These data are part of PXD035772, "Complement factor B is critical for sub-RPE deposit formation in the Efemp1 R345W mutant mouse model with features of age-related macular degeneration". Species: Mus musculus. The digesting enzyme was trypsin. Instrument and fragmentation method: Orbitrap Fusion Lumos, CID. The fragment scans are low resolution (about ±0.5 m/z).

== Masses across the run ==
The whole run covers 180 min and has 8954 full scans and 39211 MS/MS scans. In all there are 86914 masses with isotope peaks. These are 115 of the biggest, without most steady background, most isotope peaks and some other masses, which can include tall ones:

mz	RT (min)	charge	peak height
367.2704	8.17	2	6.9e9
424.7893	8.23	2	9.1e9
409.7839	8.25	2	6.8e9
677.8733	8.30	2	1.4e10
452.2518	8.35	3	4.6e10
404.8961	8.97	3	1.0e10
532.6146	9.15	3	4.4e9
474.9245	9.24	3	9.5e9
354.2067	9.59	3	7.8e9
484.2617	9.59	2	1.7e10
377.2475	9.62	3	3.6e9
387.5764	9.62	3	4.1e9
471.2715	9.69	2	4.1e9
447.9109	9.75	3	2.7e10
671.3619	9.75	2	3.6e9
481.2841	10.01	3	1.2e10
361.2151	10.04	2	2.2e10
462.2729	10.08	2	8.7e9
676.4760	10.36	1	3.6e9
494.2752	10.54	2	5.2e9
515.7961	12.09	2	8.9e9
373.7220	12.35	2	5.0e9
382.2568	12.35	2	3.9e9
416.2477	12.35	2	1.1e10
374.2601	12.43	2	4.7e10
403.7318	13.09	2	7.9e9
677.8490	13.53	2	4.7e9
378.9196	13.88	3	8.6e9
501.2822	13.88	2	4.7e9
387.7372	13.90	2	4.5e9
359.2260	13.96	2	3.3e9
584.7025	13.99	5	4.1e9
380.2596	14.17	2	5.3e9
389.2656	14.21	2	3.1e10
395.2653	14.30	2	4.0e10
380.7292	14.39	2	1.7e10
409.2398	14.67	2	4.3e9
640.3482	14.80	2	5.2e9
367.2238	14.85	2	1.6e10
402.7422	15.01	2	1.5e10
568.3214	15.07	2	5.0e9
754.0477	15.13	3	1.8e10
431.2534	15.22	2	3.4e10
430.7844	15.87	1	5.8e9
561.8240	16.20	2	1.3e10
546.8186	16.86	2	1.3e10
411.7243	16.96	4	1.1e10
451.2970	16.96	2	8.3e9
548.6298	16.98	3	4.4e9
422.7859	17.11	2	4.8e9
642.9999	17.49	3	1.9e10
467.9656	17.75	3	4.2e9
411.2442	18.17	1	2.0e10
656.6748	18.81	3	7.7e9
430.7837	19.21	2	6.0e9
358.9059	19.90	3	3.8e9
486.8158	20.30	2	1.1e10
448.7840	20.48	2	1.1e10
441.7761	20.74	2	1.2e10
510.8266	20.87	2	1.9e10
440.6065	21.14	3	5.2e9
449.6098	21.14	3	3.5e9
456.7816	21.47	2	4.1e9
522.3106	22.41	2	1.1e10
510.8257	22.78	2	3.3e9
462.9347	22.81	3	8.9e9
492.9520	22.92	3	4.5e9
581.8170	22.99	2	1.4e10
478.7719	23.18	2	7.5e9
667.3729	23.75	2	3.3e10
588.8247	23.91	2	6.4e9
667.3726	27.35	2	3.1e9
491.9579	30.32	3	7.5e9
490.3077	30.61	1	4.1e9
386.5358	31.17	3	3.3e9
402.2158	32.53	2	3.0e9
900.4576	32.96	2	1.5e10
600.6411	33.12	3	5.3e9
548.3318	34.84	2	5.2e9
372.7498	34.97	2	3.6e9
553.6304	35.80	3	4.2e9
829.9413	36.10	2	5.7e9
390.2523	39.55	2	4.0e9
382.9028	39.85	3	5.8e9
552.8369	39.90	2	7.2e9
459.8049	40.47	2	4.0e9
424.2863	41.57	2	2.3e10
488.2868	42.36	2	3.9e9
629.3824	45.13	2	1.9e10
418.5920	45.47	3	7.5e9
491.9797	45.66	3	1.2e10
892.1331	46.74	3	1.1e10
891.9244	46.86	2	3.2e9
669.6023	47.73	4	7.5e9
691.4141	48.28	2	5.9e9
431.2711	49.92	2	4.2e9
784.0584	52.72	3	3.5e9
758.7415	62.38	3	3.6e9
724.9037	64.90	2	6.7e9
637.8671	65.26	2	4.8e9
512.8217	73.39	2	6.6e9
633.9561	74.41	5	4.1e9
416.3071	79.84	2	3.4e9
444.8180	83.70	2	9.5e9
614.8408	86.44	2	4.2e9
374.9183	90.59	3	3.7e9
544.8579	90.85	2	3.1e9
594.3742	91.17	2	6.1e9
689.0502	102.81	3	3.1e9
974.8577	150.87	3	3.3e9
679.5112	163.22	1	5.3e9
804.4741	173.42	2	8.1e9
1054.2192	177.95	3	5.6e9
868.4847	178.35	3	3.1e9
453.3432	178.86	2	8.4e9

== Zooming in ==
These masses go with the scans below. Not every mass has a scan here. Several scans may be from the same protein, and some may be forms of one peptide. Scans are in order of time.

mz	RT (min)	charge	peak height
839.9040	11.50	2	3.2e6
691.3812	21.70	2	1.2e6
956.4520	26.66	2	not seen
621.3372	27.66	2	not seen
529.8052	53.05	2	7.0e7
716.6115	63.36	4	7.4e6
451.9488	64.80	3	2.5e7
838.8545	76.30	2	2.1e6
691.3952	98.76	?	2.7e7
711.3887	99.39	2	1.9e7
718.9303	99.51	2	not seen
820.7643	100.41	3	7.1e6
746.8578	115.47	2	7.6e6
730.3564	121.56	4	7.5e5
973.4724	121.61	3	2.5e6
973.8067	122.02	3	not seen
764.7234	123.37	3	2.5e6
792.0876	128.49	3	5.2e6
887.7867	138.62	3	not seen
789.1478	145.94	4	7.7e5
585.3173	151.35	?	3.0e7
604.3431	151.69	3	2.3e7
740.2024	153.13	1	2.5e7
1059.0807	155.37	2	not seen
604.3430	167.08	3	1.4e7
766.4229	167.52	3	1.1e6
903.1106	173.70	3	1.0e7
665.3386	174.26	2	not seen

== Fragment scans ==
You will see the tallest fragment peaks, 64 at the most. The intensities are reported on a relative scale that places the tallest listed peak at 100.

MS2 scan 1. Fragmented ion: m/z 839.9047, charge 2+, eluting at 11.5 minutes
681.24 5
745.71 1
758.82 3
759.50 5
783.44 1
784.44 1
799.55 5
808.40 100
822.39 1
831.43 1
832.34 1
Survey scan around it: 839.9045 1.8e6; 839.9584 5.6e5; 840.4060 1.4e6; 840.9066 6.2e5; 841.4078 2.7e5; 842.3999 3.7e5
First choice: (ac)-M(ox)EGGGK(tmt)PNSASNSR
Confidence: 0.60
Annotated peaks: -

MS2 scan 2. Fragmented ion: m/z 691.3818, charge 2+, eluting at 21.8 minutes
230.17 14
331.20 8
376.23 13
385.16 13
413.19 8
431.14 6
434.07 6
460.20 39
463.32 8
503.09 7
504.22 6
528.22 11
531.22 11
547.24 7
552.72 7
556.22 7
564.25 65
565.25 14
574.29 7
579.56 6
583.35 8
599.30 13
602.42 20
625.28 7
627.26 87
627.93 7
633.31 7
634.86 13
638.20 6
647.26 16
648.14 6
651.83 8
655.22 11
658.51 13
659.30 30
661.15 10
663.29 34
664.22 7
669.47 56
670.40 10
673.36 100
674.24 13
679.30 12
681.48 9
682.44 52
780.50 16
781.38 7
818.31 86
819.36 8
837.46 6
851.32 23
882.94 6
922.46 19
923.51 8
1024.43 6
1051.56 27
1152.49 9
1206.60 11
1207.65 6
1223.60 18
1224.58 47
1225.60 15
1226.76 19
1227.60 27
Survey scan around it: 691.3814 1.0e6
First choice: (tmt)-TEAATDTSK(tmt)
Confidence: 0.99
Annotated peaks:
818.31,b6
564.25,y3
682.44,precursor-18(2+)
460.20,b2
1051.56,y8
851.32,y6
602.42,b4
922.46,y7
780.50,y5
565.25,y3 13C
376.23,y1
679.30,y4
531.22,b3
819.36,b6 13C
331.20,b1
923.51,y7 13C
463.32,y2
781.38,y5 13C
503.09,a3
547.24,y3-17
574.29,a4

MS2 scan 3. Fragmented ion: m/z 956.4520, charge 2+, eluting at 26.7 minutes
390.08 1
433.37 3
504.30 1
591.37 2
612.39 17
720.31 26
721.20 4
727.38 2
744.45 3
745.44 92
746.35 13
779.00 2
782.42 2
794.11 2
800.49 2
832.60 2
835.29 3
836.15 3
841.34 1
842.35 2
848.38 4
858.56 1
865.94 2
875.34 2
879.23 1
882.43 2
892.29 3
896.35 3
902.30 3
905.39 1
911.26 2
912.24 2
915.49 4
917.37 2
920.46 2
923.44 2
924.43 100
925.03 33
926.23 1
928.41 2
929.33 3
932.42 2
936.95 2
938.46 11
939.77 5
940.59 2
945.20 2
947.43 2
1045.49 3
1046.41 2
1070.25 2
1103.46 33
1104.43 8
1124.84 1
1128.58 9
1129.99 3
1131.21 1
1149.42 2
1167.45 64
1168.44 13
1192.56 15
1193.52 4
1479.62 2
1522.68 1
First choice: (tmt)-C(cam)TGGDGAM(ox)GDPGSAGK(tmt)
Confidence: 0.99
Annotated peaks:
745.44,y6
1167.45,b10
720.31,b5
1192.56,y11
746.35,y6 13C
1168.44,b10 13C
721.20,b5 13C
1193.52,y11 13C
848.38,b7
433.37,y2
917.37,y8
591.37,y4
1479.62,b14
504.30,y3

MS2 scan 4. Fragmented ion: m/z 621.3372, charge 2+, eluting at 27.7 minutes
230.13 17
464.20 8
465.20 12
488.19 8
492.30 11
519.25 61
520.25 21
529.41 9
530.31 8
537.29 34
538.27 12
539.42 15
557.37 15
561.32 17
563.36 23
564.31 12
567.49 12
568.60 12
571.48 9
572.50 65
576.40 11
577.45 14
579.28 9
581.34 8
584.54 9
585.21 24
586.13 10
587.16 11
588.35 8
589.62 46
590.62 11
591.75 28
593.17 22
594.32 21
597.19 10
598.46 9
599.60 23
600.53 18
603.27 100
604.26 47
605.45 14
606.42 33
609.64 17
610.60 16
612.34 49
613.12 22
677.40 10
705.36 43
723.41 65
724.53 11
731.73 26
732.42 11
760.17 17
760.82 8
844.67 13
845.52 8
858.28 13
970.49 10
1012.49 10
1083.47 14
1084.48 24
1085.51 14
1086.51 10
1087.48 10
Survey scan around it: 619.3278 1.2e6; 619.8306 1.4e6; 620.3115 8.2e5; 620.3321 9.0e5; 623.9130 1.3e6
First choice: (tmt)-SSDSVPPAPR
Confidence: 0.45
Annotated peaks:
723.41,y7
519.25,b3
612.34,precursor-18(2+)
705.36,b5
537.29,y5
606.42,b4
538.27,y5 13C
724.53,y7 13C
970.49,b8
677.40,a5

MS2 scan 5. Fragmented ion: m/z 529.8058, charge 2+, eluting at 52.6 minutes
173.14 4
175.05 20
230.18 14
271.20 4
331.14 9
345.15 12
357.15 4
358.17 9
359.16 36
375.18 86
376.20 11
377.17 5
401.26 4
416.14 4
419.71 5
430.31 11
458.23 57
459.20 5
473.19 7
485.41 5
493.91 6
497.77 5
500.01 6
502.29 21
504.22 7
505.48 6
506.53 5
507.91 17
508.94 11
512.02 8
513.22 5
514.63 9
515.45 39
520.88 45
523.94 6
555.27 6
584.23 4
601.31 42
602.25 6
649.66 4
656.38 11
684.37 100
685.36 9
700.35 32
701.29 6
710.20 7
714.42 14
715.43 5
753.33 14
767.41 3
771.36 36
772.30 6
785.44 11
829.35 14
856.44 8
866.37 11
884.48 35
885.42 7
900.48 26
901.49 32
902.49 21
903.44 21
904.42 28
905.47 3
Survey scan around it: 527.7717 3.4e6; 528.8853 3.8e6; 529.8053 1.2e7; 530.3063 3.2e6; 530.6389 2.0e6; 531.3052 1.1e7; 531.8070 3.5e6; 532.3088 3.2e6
First choice: (tmt)-EVPESLR
Confidence: 0.90
Annotated peaks:
684.37,b4
375.18,y3
458.23,b2
520.88,precursor-18(2+)
601.31,y5
359.16,b1
771.36,b5
884.48,b6
700.35,y6
175.05,y1
753.33,b5-18
866.37,b6-18
376.20,y3 13C
656.38,a4
430.31,a2
358.17,y3-17
331.14,a1
685.36,b4 13C
856.44,a6
504.22,y4
885.42,b6 13C
701.29,y6 13C
602.25,y5 13C
772.30,b5 13C
555.27,b3
459.20,b2 13C
584.23,y5-17
357.15,y3-18
271.20,y2-17

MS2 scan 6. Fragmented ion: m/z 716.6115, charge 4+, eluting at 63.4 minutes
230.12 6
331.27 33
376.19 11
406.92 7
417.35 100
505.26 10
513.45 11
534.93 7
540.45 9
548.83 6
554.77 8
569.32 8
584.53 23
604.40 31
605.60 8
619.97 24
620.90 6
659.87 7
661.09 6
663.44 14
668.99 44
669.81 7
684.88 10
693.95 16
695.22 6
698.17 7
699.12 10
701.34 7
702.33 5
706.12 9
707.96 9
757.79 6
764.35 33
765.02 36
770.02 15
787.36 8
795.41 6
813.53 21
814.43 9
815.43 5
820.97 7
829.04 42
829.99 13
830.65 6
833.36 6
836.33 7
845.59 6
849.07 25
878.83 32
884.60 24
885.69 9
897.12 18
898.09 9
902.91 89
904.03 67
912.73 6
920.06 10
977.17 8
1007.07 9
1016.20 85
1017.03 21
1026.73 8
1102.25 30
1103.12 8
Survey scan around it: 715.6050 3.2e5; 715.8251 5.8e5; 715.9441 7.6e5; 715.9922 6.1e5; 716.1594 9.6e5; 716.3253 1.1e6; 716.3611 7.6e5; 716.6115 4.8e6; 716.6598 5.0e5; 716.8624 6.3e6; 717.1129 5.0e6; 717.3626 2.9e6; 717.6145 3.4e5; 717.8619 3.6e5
First choice: (tmt)-TVRPEVNAAASSDEVC(cam)DGDREK(tmt)
Confidence: 0.99
Annotated peaks:
417.35,y5(2+)
1016.20,b17(2+)
668.99,y9(2+)
829.04,b14(2+)
331.27,b1
764.35,b13(2+)
878.83,b15(2+)
604.40,y8(2+)
1102.25,b19(2+)
849.07,y13(2+)
619.97,b10(2+)
884.60,y14(2+)
584.53,b9(2+)
813.53,y12(2+)
770.02,y11(2+)
663.44,b11(2+)
513.45,b7(2+)
376.19,y1
505.26,y2
684.88,y17(3+)
920.06,y15(2+)
1007.07,b17-18(2+)
977.17,y16(2+)
1026.73,y17(2+)
787.36,b20(3+)
569.32,b3-17
554.77,y7(2+)
406.92,b5(2+)
548.83,b8(2+)
795.41,b5-17
833.36,y5

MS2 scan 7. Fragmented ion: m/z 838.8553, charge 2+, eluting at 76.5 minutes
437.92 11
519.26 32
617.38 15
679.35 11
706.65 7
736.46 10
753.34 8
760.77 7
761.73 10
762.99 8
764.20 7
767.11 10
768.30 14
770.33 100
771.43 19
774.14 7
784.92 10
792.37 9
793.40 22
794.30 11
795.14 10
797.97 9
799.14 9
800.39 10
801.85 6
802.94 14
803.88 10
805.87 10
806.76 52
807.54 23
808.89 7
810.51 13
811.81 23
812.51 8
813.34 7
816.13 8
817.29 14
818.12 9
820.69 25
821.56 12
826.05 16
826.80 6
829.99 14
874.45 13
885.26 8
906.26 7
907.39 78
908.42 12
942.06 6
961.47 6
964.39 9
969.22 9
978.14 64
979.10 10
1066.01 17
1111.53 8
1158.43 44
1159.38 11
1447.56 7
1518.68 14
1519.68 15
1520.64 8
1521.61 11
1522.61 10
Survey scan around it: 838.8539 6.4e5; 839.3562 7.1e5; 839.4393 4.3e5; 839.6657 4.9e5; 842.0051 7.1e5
First choice: (tmt)-SSDC(cam)IDGFC(cam)C(cam)AR
Confidence: 0.99
Annotated peaks:
770.33,y6
907.39,b6
1158.43,y9
519.26,b3
771.43,y6 13C
829.99,precursor-18(2+)
908.42,b6 13C
679.35,b4
1159.38,y9 13C
792.37,b5
964.39,b7
885.26,y7
753.34,y6-17
1111.53,b8

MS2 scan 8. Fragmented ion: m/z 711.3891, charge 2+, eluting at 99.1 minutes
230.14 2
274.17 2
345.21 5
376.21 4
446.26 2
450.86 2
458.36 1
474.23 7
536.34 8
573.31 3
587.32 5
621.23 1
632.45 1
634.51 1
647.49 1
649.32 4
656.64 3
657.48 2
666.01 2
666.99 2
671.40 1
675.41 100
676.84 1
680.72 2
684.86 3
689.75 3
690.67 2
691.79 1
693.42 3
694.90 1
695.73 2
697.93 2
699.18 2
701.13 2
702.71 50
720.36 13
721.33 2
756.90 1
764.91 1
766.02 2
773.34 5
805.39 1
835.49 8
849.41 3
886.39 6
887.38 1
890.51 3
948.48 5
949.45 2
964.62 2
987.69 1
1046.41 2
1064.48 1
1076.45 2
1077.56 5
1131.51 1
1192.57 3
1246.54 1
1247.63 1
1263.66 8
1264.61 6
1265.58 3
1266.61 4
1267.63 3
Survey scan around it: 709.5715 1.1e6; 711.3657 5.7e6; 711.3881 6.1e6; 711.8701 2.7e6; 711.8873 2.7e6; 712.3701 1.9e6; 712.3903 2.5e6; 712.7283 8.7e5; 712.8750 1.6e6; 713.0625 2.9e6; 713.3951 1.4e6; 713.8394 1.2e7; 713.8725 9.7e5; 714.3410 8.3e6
First choice: (tmt)-DEIDAIC(cam)K(tmt)
Confidence: 0.99
Annotated peaks:
702.71,precursor-18(2+)
720.36,y4
536.34,y2
835.49,y5
474.23,b2
886.39,b6
1077.56,y7
948.48,y6
587.32,b3
345.21,b1
773.34,b5
649.32,y3
376.21,y1
949.45,y6 13C
721.33,y4 13C
887.38,b6 13C

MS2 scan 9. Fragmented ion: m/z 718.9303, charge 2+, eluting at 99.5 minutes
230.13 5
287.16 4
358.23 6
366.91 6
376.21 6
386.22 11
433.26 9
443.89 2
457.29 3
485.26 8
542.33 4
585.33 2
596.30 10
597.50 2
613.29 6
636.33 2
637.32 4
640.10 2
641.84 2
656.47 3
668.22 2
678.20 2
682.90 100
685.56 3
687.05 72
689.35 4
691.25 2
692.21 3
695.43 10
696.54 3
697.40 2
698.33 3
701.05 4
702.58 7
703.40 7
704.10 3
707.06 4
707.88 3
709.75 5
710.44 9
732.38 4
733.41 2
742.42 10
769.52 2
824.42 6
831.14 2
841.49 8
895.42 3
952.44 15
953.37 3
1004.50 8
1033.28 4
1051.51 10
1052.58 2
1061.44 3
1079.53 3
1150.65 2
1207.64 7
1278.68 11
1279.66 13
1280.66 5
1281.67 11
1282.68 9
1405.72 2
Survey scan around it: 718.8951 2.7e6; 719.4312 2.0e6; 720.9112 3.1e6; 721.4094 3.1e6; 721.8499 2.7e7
First choice: (tmt)-GVVGAEVYGK(tmt)
Confidence: 0.99
Annotated peaks:
952.44,y7
386.22,b2
1051.51,y8
596.30,y3
742.42,b6
695.43,y4
433.26,y2
485.26,b3
1004.50,b8
841.49,b7
824.42,y5
376.21,y1
613.29,b5
542.33,b4
287.16,b1
895.42,y6
953.37,y7 13C
1061.44,b9
696.54,y4 13C
457.29,a3
1150.65,y9
1052.58,y8 13C

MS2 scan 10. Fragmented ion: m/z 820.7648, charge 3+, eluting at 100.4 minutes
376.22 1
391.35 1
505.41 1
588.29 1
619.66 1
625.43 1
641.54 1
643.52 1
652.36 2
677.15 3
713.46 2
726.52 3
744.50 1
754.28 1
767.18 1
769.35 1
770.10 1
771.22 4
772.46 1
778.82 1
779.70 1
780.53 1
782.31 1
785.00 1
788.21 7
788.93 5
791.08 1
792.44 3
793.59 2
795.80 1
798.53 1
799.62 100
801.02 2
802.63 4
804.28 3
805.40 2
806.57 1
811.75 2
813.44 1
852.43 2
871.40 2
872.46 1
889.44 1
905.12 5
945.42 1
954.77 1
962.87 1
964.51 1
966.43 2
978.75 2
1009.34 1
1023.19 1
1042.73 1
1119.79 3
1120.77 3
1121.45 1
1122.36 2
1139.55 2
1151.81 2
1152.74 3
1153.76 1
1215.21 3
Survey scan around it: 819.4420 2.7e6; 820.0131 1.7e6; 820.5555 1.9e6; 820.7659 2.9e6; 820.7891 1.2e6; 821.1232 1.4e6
First choice: (tmt)-M(ox)QFPMEVAAAP(ox)GRP(ox)GPP(ox)GK(tmt)
Confidence: 0.35
Annotated peaks:
905.12,y16(2+)
726.52,y13(2+)
677.15,y12(2+)

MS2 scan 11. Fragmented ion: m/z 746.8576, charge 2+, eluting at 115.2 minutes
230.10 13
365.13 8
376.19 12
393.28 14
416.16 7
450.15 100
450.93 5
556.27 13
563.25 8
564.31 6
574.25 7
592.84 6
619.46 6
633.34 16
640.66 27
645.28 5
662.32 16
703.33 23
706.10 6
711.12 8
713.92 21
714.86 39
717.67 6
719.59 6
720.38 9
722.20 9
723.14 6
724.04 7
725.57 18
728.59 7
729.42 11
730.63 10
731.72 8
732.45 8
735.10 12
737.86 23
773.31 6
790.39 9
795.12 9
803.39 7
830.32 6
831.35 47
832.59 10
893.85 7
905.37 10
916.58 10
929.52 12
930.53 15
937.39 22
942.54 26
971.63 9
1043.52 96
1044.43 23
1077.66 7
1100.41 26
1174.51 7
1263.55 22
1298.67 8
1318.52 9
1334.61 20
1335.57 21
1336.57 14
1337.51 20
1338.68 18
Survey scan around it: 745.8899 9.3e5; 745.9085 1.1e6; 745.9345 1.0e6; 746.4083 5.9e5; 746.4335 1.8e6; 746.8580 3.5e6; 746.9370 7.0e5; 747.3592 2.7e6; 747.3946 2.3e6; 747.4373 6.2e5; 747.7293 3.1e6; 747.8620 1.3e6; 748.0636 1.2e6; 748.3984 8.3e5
First choice: (tmt)-YYFQPDMGSR
Confidence: 0.99
Annotated peaks:
450.15,y4
1043.52,b6
831.35,b4
1100.41,y9
737.86,precursor-18(2+)
703.33,b3
1044.43,b6 13C
937.39,y8
662.32,y6
393.28,b1
556.27,b2
790.39,y7
1318.52,b9
365.13,a1
1174.51,b7
803.39,a4
773.31,y7-17
645.28,y6-17

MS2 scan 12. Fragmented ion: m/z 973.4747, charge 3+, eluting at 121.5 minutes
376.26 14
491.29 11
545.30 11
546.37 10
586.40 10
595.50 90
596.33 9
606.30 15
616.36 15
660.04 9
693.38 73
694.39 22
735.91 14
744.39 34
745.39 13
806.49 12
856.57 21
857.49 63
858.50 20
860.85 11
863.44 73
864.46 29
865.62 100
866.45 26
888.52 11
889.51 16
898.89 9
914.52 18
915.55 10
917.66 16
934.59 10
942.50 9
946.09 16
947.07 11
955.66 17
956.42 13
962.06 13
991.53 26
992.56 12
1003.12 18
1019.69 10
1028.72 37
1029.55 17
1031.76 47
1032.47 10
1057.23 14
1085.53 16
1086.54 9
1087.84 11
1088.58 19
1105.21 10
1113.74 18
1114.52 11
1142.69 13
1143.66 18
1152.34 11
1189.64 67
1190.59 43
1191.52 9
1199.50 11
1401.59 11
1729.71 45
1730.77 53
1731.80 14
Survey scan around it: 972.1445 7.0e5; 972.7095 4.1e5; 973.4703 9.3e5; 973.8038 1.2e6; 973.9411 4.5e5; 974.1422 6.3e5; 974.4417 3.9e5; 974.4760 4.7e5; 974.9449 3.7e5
First choice: (tmt)-SDLAQLGGGGGGGDDNEPTGAGISDDK(tmt)
Confidence: 0.99
Annotated peaks:
865.62,b17(2+)
595.50,y10(2+)
863.44,y6
693.38,y4
1189.64,y10
857.49,b6
1730.77,b17 13C
1031.76,y21(2+)
1729.71,b17
1190.59,y10 13C
1028.72,b21(2+)
744.39,b5
864.46,y6 13C
991.53,y8
694.39,y4 13C
856.57,b17-18(2+)
858.50,b6 13C
1113.74,b23(2+)
914.52,b7
1003.12,y20(2+)
955.66,b19-18(2+)
946.09,y18(2+)
1085.53,b10
917.66,y17(2+)
606.30,y3
616.36,b4
376.26,y1
1057.23,b22(2+)
1142.69,b11
745.39,b5 13C
806.49,y5
992.56,y8 13C
1199.50,b12
545.30,b3
860.85,y15(2+)
491.29,y2
1152.34,y23(2+)
1019.69,b21-18(2+)
915.55,b7 13C
934.59,y7
1086.54,b10 13C
660.04,y11(2+)

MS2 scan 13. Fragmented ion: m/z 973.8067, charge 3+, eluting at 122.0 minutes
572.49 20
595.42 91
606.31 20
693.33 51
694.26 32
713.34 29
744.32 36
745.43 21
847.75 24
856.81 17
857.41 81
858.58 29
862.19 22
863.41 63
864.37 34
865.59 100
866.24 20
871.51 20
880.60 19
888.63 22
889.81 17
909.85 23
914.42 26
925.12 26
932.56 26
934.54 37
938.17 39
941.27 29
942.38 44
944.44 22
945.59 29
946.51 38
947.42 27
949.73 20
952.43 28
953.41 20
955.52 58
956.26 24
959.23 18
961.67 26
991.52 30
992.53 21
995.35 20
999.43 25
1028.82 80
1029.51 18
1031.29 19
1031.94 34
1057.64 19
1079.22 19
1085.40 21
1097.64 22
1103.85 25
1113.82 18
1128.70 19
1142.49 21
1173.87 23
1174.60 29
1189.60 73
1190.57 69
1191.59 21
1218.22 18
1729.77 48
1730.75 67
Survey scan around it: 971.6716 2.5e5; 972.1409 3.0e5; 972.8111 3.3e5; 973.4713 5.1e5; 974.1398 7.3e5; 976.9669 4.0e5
First choice: (tmt)-SDLAQLGGGGGGGDDNEPTGAGISDDK(tmt) via the M+1 peak
Confidence: 0.85
Annotated peaks:
865.59,b17(2+)
595.42,y10(2+)
857.41,b6
1028.82,b21(2+)
1189.60,y10
1190.57,y10 13C
863.41,y6
955.52,b19-18(2+)
693.33,y4
1729.77,b17
934.54,y7
744.32,b5 or b15(2+)
1031.94,y21(2+)
864.37,y6 13C
991.52,y8
858.58,b6 13C
914.42,b7 or b18(2+)
992.53,y8 13C
1142.49,b11
606.31,y3
1113.82,b23(2+)

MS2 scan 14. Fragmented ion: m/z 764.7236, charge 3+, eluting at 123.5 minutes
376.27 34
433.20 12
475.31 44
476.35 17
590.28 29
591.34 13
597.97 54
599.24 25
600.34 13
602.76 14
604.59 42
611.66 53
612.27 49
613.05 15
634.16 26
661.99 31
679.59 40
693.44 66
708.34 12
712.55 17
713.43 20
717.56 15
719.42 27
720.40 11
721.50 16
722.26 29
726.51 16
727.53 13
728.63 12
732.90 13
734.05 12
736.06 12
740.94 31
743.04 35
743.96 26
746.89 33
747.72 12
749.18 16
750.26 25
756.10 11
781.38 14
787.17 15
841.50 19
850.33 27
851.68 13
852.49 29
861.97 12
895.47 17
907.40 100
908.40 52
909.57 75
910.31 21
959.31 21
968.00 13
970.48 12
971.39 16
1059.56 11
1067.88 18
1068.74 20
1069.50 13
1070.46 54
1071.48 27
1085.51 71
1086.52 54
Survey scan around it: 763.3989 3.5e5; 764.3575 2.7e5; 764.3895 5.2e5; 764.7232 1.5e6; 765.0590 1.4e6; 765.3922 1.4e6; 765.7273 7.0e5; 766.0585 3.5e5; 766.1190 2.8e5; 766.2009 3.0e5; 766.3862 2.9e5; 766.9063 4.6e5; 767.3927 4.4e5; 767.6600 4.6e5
First choice: (tmt)-AQAVLEEDHYGMEDVK(tmt)
Confidence: 0.99
Annotated peaks:
907.40,y6
909.57,b14(2+)
1085.51,b8
693.44,b10(2+)
1070.46,y7
1086.52,b8 13C
611.66,b9(2+)
908.40,y6 13C
475.31,y2
604.59,y8(2+)
376.27,y1
661.99,y9(2+)
590.28,y3
722.26,b11(2+)
719.42,y4
850.33,y5
1071.48,y7 13C
599.24,b4
841.50,b6
476.35,y2 13C
726.51,y10(2+)
602.76,b9-18(2+)
600.34,b4 13C
591.34,y3 13C
970.48,b7
720.40,y4 13C

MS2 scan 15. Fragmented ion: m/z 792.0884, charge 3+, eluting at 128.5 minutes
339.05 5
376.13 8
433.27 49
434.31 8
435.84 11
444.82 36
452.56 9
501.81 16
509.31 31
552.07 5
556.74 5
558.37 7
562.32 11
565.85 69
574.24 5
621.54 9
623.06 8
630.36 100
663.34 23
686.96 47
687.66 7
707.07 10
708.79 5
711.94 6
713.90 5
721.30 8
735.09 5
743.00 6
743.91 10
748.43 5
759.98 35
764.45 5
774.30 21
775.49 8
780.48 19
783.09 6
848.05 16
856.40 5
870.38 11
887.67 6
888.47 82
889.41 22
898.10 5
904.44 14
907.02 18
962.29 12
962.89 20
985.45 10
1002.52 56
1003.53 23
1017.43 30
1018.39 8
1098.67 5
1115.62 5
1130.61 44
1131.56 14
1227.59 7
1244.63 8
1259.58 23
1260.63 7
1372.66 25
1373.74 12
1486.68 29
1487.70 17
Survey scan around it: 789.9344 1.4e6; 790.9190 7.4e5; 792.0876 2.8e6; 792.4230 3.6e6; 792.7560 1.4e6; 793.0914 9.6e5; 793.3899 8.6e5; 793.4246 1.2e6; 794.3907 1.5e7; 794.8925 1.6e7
First choice: (tmt)-DTQSNELIEINPQTEGK(tmt)
Confidence: 0.99
Annotated peaks:
630.36,b9(2+)
888.47,y6
565.85,b8(2+)
1002.52,y7
433.27,y2
686.96,b10(2+)
1130.61,b8
444.82,y6(2+)
509.31,b7(2+)
1017.43,b7
1486.68,b11
1372.66,b10
1259.58,b9
663.34,y4
1003.53,y7 13C
889.41,y6 13C
774.30,y5-17
907.02,b14(2+)
1487.70,b11 13C
501.81,y7(2+)
904.44,b6
1131.56,b8 13C
1373.74,b10 13C
562.32,y3
870.38,y6-18
985.45,y7-17
743.91,b11(2+)
621.54,b9-18(2+)
376.13,y1
1244.63,y9
434.31,y2 13C
623.06,y9(2+)
1018.39,b7 13C
1227.59,y9-17
558.37,y8(2+)
1260.63,b9 13C
574.24,b3
735.09,b11-18(2+)
1115.62,y8
856.40,b13(2+)
898.10,b14-18(2+)
556.74,b8-18(2+)
1098.67,y8-17

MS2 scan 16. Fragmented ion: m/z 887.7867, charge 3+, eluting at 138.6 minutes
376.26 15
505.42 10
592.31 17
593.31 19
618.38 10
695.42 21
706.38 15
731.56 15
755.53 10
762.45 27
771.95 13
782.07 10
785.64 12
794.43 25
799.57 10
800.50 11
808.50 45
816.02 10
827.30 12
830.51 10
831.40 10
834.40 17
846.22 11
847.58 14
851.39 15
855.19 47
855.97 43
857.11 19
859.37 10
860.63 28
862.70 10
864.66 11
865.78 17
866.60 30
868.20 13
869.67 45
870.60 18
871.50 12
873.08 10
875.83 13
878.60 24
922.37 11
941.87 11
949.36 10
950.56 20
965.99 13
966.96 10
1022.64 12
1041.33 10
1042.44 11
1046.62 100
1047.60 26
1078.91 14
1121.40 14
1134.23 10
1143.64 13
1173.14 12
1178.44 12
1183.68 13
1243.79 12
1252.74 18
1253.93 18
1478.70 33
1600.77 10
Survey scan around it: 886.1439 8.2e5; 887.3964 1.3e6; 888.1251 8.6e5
First choice: (tmt)-SIC(cam)GDC(cam)AQGQTAHPAFLLEK(tmt)
Confidence: 0.99
Annotated peaks:
1046.62,y7
808.50,b13(2+)
1478.70,b12
860.63,y5-18
762.45,b5
1047.60,y7 13C
878.60,y5
695.42,b11-18(2+)
950.56,y15(2+)
731.56,y4
376.26,y1
1121.40,b8
965.99,b16(2+)
1143.64,b19(2+)
1183.68,y8
1178.44,b9
1022.64,b17(2+)
1173.14,y19(2+)
922.37,b6
505.42,y2
618.38,y3
799.57,b13-18(2+)

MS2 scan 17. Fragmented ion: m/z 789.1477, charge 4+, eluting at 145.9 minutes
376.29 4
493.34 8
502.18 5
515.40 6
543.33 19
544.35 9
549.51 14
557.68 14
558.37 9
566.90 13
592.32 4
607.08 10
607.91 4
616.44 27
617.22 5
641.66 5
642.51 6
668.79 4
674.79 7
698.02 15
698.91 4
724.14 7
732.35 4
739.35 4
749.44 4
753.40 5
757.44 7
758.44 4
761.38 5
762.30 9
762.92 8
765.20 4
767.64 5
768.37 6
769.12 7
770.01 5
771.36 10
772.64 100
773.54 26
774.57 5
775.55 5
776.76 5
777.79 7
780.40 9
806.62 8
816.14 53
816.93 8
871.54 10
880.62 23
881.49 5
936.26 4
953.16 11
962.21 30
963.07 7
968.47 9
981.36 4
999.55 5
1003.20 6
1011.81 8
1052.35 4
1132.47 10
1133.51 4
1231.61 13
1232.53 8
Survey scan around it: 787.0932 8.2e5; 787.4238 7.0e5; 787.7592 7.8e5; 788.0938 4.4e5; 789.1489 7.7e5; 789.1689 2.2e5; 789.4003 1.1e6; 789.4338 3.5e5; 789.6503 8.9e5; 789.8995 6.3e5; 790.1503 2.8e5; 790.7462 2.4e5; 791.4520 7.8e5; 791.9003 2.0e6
First choice: (tmt)-EALPM(ox)DTEVYESPYADPEEIRPK(tmt)
Confidence: 0.99
Annotated peaks:
772.64,y11(2+)
816.14,y12(2+)
962.21,y14(2+)
616.44,b9(2+)
880.62,y13(2+)
543.33,b3
698.02,b10(2+)
549.51,y7(2+)
1231.61,b9
566.90,b8(2+)
953.16,y14-18(2+)
1132.47,b8
871.54,y5
607.08,y8(2+)
544.35,b3 13C
762.30,b11(2+)
1232.53,b9 13C
1011.81,y15(2+)
1133.51,b8 13C
376.29,y1

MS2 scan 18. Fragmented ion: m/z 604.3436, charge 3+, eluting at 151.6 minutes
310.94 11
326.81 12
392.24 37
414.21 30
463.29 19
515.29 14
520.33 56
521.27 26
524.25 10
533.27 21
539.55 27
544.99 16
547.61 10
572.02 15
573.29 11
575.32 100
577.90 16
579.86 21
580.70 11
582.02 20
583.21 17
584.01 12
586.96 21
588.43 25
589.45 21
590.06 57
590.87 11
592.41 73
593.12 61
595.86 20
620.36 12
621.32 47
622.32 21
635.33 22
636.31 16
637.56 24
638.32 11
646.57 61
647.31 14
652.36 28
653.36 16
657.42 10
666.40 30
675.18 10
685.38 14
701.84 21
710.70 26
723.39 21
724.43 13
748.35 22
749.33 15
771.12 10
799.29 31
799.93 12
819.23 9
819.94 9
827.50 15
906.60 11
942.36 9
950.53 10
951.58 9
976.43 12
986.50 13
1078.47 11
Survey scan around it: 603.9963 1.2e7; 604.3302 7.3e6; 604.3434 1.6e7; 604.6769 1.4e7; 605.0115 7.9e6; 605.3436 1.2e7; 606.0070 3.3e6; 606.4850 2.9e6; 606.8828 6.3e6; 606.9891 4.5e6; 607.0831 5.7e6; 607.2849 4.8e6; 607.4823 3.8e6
First choice: (tmt)-NLM(diox)QLNLAHNILR
Confidence: 0.40
Annotated peaks:
592.41,a3
652.36,y5
748.35,b4
635.33,y5-17
723.39,y6
544.99,b7(2+)
515.29,y4
620.36,b3
950.53,y8
819.23,b12(2+)

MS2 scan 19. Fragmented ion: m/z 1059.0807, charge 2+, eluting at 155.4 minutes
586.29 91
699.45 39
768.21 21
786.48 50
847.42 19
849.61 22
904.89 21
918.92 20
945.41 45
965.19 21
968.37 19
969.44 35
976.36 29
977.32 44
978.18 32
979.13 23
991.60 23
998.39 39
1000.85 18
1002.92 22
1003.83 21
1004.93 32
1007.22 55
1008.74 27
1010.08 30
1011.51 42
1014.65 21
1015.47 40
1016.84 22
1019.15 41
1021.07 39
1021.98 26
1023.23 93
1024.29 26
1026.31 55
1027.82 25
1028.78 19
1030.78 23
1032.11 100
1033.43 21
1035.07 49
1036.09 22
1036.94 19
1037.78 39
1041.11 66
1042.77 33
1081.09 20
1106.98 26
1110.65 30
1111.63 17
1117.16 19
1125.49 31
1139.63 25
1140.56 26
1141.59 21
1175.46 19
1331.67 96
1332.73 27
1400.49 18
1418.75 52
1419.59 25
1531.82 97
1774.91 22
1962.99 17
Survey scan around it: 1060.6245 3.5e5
First choice: (tmt)-IQDLSPQVGQAYTGAALR
Confidence: 0.90
Annotated peaks:
1531.82,y15
1331.67,y13
586.29,b3
1418.75,y14
786.48,b5
1011.51,b7
699.45,b4
1110.65,b8
1332.73,y13 13C
1139.63,a9
1419.59,y14 13C
1774.91,y17
1111.63,b8 13C

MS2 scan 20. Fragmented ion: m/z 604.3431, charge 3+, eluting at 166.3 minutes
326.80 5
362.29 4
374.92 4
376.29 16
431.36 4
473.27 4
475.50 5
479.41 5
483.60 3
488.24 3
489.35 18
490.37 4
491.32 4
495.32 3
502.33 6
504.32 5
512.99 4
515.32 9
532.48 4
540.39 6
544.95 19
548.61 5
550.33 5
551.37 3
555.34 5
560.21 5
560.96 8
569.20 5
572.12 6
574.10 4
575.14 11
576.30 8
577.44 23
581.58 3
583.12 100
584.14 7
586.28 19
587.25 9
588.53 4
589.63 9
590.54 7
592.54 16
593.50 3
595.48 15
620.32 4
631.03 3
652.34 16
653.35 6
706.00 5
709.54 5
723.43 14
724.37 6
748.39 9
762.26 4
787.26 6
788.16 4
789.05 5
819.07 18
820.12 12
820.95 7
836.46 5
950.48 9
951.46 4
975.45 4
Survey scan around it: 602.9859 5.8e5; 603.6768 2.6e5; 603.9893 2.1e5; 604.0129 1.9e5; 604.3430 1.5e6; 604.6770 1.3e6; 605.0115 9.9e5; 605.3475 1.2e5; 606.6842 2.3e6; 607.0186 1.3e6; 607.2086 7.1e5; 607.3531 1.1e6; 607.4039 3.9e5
First choice: not identified

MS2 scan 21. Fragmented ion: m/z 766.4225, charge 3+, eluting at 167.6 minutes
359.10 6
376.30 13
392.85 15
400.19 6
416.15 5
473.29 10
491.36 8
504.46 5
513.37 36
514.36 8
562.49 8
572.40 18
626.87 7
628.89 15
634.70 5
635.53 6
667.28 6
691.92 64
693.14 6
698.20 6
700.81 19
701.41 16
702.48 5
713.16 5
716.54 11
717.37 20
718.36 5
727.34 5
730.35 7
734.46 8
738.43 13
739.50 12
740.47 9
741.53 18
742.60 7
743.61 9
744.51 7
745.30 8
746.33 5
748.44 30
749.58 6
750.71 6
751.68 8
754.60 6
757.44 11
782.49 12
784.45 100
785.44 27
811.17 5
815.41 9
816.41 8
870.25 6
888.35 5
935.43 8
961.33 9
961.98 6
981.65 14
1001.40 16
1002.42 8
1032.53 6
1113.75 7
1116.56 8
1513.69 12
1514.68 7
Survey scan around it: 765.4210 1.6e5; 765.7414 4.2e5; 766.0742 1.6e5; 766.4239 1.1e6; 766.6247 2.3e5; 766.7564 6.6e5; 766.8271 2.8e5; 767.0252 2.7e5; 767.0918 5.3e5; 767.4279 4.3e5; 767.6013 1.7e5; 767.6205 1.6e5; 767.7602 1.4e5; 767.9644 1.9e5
First choice: (tmt)-VAIPNSAVDC(cam)SGLPDPVK(tmt)
Confidence: 0.90
Annotated peaks:
784.45,y5
691.92,b12-18(2+)
513.37,b3
748.44,b13-18(2+)
785.44,y5 13C
700.81,b12(2+)
572.40,y3
628.89,b10(2+)
392.85,y5(2+)
981.65,b8
376.30,y1
1513.69,b13
757.44,b13(2+)
961.33,b17(2+)
514.36,b3 13C
1514.68,b13 13C
400.19,b2

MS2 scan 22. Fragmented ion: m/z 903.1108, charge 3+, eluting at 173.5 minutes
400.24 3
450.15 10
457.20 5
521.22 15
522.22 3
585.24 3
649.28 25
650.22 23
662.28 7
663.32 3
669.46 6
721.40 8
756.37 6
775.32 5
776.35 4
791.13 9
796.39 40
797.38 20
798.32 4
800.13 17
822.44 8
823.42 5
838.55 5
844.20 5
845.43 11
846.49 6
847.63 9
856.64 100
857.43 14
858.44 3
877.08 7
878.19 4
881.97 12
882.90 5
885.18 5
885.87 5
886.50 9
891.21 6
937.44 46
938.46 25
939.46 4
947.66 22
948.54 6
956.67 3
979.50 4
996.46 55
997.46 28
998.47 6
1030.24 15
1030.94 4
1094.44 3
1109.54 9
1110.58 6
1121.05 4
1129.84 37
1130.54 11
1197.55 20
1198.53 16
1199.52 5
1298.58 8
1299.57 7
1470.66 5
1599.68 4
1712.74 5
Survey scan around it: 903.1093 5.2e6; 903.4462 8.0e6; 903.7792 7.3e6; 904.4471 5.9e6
First choice: (tmt)-AVTGYTDPYTGDQISLFQAM(ox)QR
Confidence: 0.99
Annotated peaks:
856.64,b14(2+)
996.46,y8
937.44,b7
796.39,y6
1129.84,b19(2+)
997.46,y8 13C
938.46,b7 13C
649.28,y5
947.66,b16-18(2+)
1197.55,b9
797.38,y6 13C
800.13,b13(2+)
1198.53,b9 13C
521.22,y4
1030.24,b17(2+)
450.15,y3
847.63,b14-18(2+)
1109.54,y9
791.13,b13-18(2+)
822.44,b6
721.40,b5
1298.58,b10
1299.57,b10 13C
877.08,y15-18(2+)
1110.58,y9 13C
669.46,b11-18(2+)
756.37,y13(2+)
885.87,y15(2+)
823.42,b6 13C
1470.66,b12
979.50,y8-17
956.67,b16(2+)
400.24,b2
522.22,y4 13C

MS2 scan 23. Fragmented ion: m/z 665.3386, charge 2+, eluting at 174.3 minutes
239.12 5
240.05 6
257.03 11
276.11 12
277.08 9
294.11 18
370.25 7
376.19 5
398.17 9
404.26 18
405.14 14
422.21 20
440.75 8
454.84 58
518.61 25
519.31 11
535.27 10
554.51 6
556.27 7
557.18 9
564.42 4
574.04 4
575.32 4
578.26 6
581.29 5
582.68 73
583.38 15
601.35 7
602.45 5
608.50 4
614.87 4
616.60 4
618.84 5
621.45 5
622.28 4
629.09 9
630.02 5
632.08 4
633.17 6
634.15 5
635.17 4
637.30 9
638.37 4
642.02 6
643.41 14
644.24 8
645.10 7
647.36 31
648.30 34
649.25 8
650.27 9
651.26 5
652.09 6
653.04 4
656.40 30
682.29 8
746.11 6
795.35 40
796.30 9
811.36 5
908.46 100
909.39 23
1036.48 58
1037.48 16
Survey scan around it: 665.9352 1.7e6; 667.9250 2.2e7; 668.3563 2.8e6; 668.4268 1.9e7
First choice: (tmt)-M(ox)AAEFIQQF
Confidence: 0.99
Annotated peaks:
908.46,b6
1036.48,b7
795.35,b5
648.30,b4
656.40,precursor-18(2+)
909.39,b6 13C
422.21,y3
294.11,y2
404.26,y3-18
1037.48,b7 13C
276.11,y2-18
519.31,b3
535.27,y4
796.30,b5 13C
649.25,b4 13C
682.29,y5
811.36,y6

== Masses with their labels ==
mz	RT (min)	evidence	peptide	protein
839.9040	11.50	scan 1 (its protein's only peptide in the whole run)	(ac)-M(ox)EGGGK(tmt)PNSASNSR (uncertain)	Hcn1, if the peptide is right (rests on one peptide)
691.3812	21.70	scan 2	(tmt)-TEAATDTSK(tmt)	Lonp1
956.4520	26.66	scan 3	(tmt)-C(cam)TGGDGAM(ox)GDPGSAGK(tmt)	Col6a6
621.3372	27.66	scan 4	(tmt)-SSDSVPPAPR (only a guess)	Rtn4, if the peptide is right
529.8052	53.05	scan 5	(tmt)-EVPESLR	Eppk1
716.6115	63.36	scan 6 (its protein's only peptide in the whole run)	(tmt)-TVRPEVNAAASSDEVC(cam)DGDREK(tmt)	Phf2 (rests on one peptide)
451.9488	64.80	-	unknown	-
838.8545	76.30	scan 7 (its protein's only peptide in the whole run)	(tmt)-SSDC(cam)IDGFC(cam)C(cam)AR	Dkk2 (rests on one peptide)
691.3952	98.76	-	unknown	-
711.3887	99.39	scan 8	(tmt)-DEIDAIC(cam)K(tmt)	Nsf
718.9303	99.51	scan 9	(tmt)-GVVGAEVYGK(tmt)	Eppk1
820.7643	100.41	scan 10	(tmt)-M(ox)QFPMEVAAAP(ox)GRP(ox)GPP(ox)GK(tmt) (only a guess)	Col16a1, if the peptide is right
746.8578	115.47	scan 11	(tmt)-YYFQPDMGSR	Col6a6
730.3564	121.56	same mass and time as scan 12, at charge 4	(tmt)-SDLAQLGGGGGGGDDNEPTGAGISDDK(tmt)	Dnttip2
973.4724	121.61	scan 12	(tmt)-SDLAQLGGGGGGGDDNEPTGAGISDDK(tmt)	Dnttip2
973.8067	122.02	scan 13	(tmt)-SDLAQLGGGGGGGDDNEPTGAGISDDK(tmt) via the M+1 peak	Dnttip2
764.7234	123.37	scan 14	(tmt)-AQAVLEEDHYGMEDVK(tmt)	Lonp1
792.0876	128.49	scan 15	(tmt)-DTQSNELIEINPQTEGK(tmt)	Col16a1
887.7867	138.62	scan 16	(tmt)-SIC(cam)GDC(cam)AQGQTAHPAFLLEK(tmt)	Col16a1
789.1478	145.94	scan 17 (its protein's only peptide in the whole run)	(tmt)-EALPM(ox)DTEVYESPYADPEEIRPK(tmt)	Syk (rests on one peptide)
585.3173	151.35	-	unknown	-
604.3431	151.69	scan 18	(tmt)-NLM(diox)QLNLAHNILR (only a guess)	Prelp, if the peptide is right
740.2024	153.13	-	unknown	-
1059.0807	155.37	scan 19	(tmt)-IQDLSPQVGQAYTGAALR	Col6a6
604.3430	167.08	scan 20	unknown	-
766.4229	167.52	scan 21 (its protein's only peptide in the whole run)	(tmt)-VAIPNSAVDC(cam)SGLPDPVK(tmt)	Elapor2 (rests on one peptide)
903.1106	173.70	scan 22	(tmt)-AVTGYTDPYTGDQISLFQAM(ox)QR	Eppk1
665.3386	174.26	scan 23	(tmt)-M(ox)AAEFIQQF	Nsf

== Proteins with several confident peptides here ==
- Scans 2 and 14: 2 peptides of Lon protease homolog, mitochondrial (Lonp1, Q8CGK3). These scans cover residues 249-257 and 472-487 of its 949 residues.
- Scans 3, 11 and 19: 3 peptides of Collagen alpha-6(VI) chain (Col6a6, Q8C6K9). These scans cover residues 295-312, 1087-1096 and 1389-1404 of its 2265 residues.
- Scans 5, 9 and 22: 3 peptides of Epiplakin (Eppk1, Q8R0W0). These scans cover residues 999-1008, 2314-2335 and 2470-2476 of its 6548 residues.
- Scans 8 and 23: 2 peptides of Vesicle-fusing ATPase (Nsf, P46460). These scans cover residues 117-125 and 328-335 of its 744 residues.
- Scans 15 and 16: 2 peptides of Collagen alpha-1(XVI) chain (Col16a1, Q8BLX7). These scans cover residues 257-273 and 948-967 of its 1580 residues. Scan 10 may belong here too.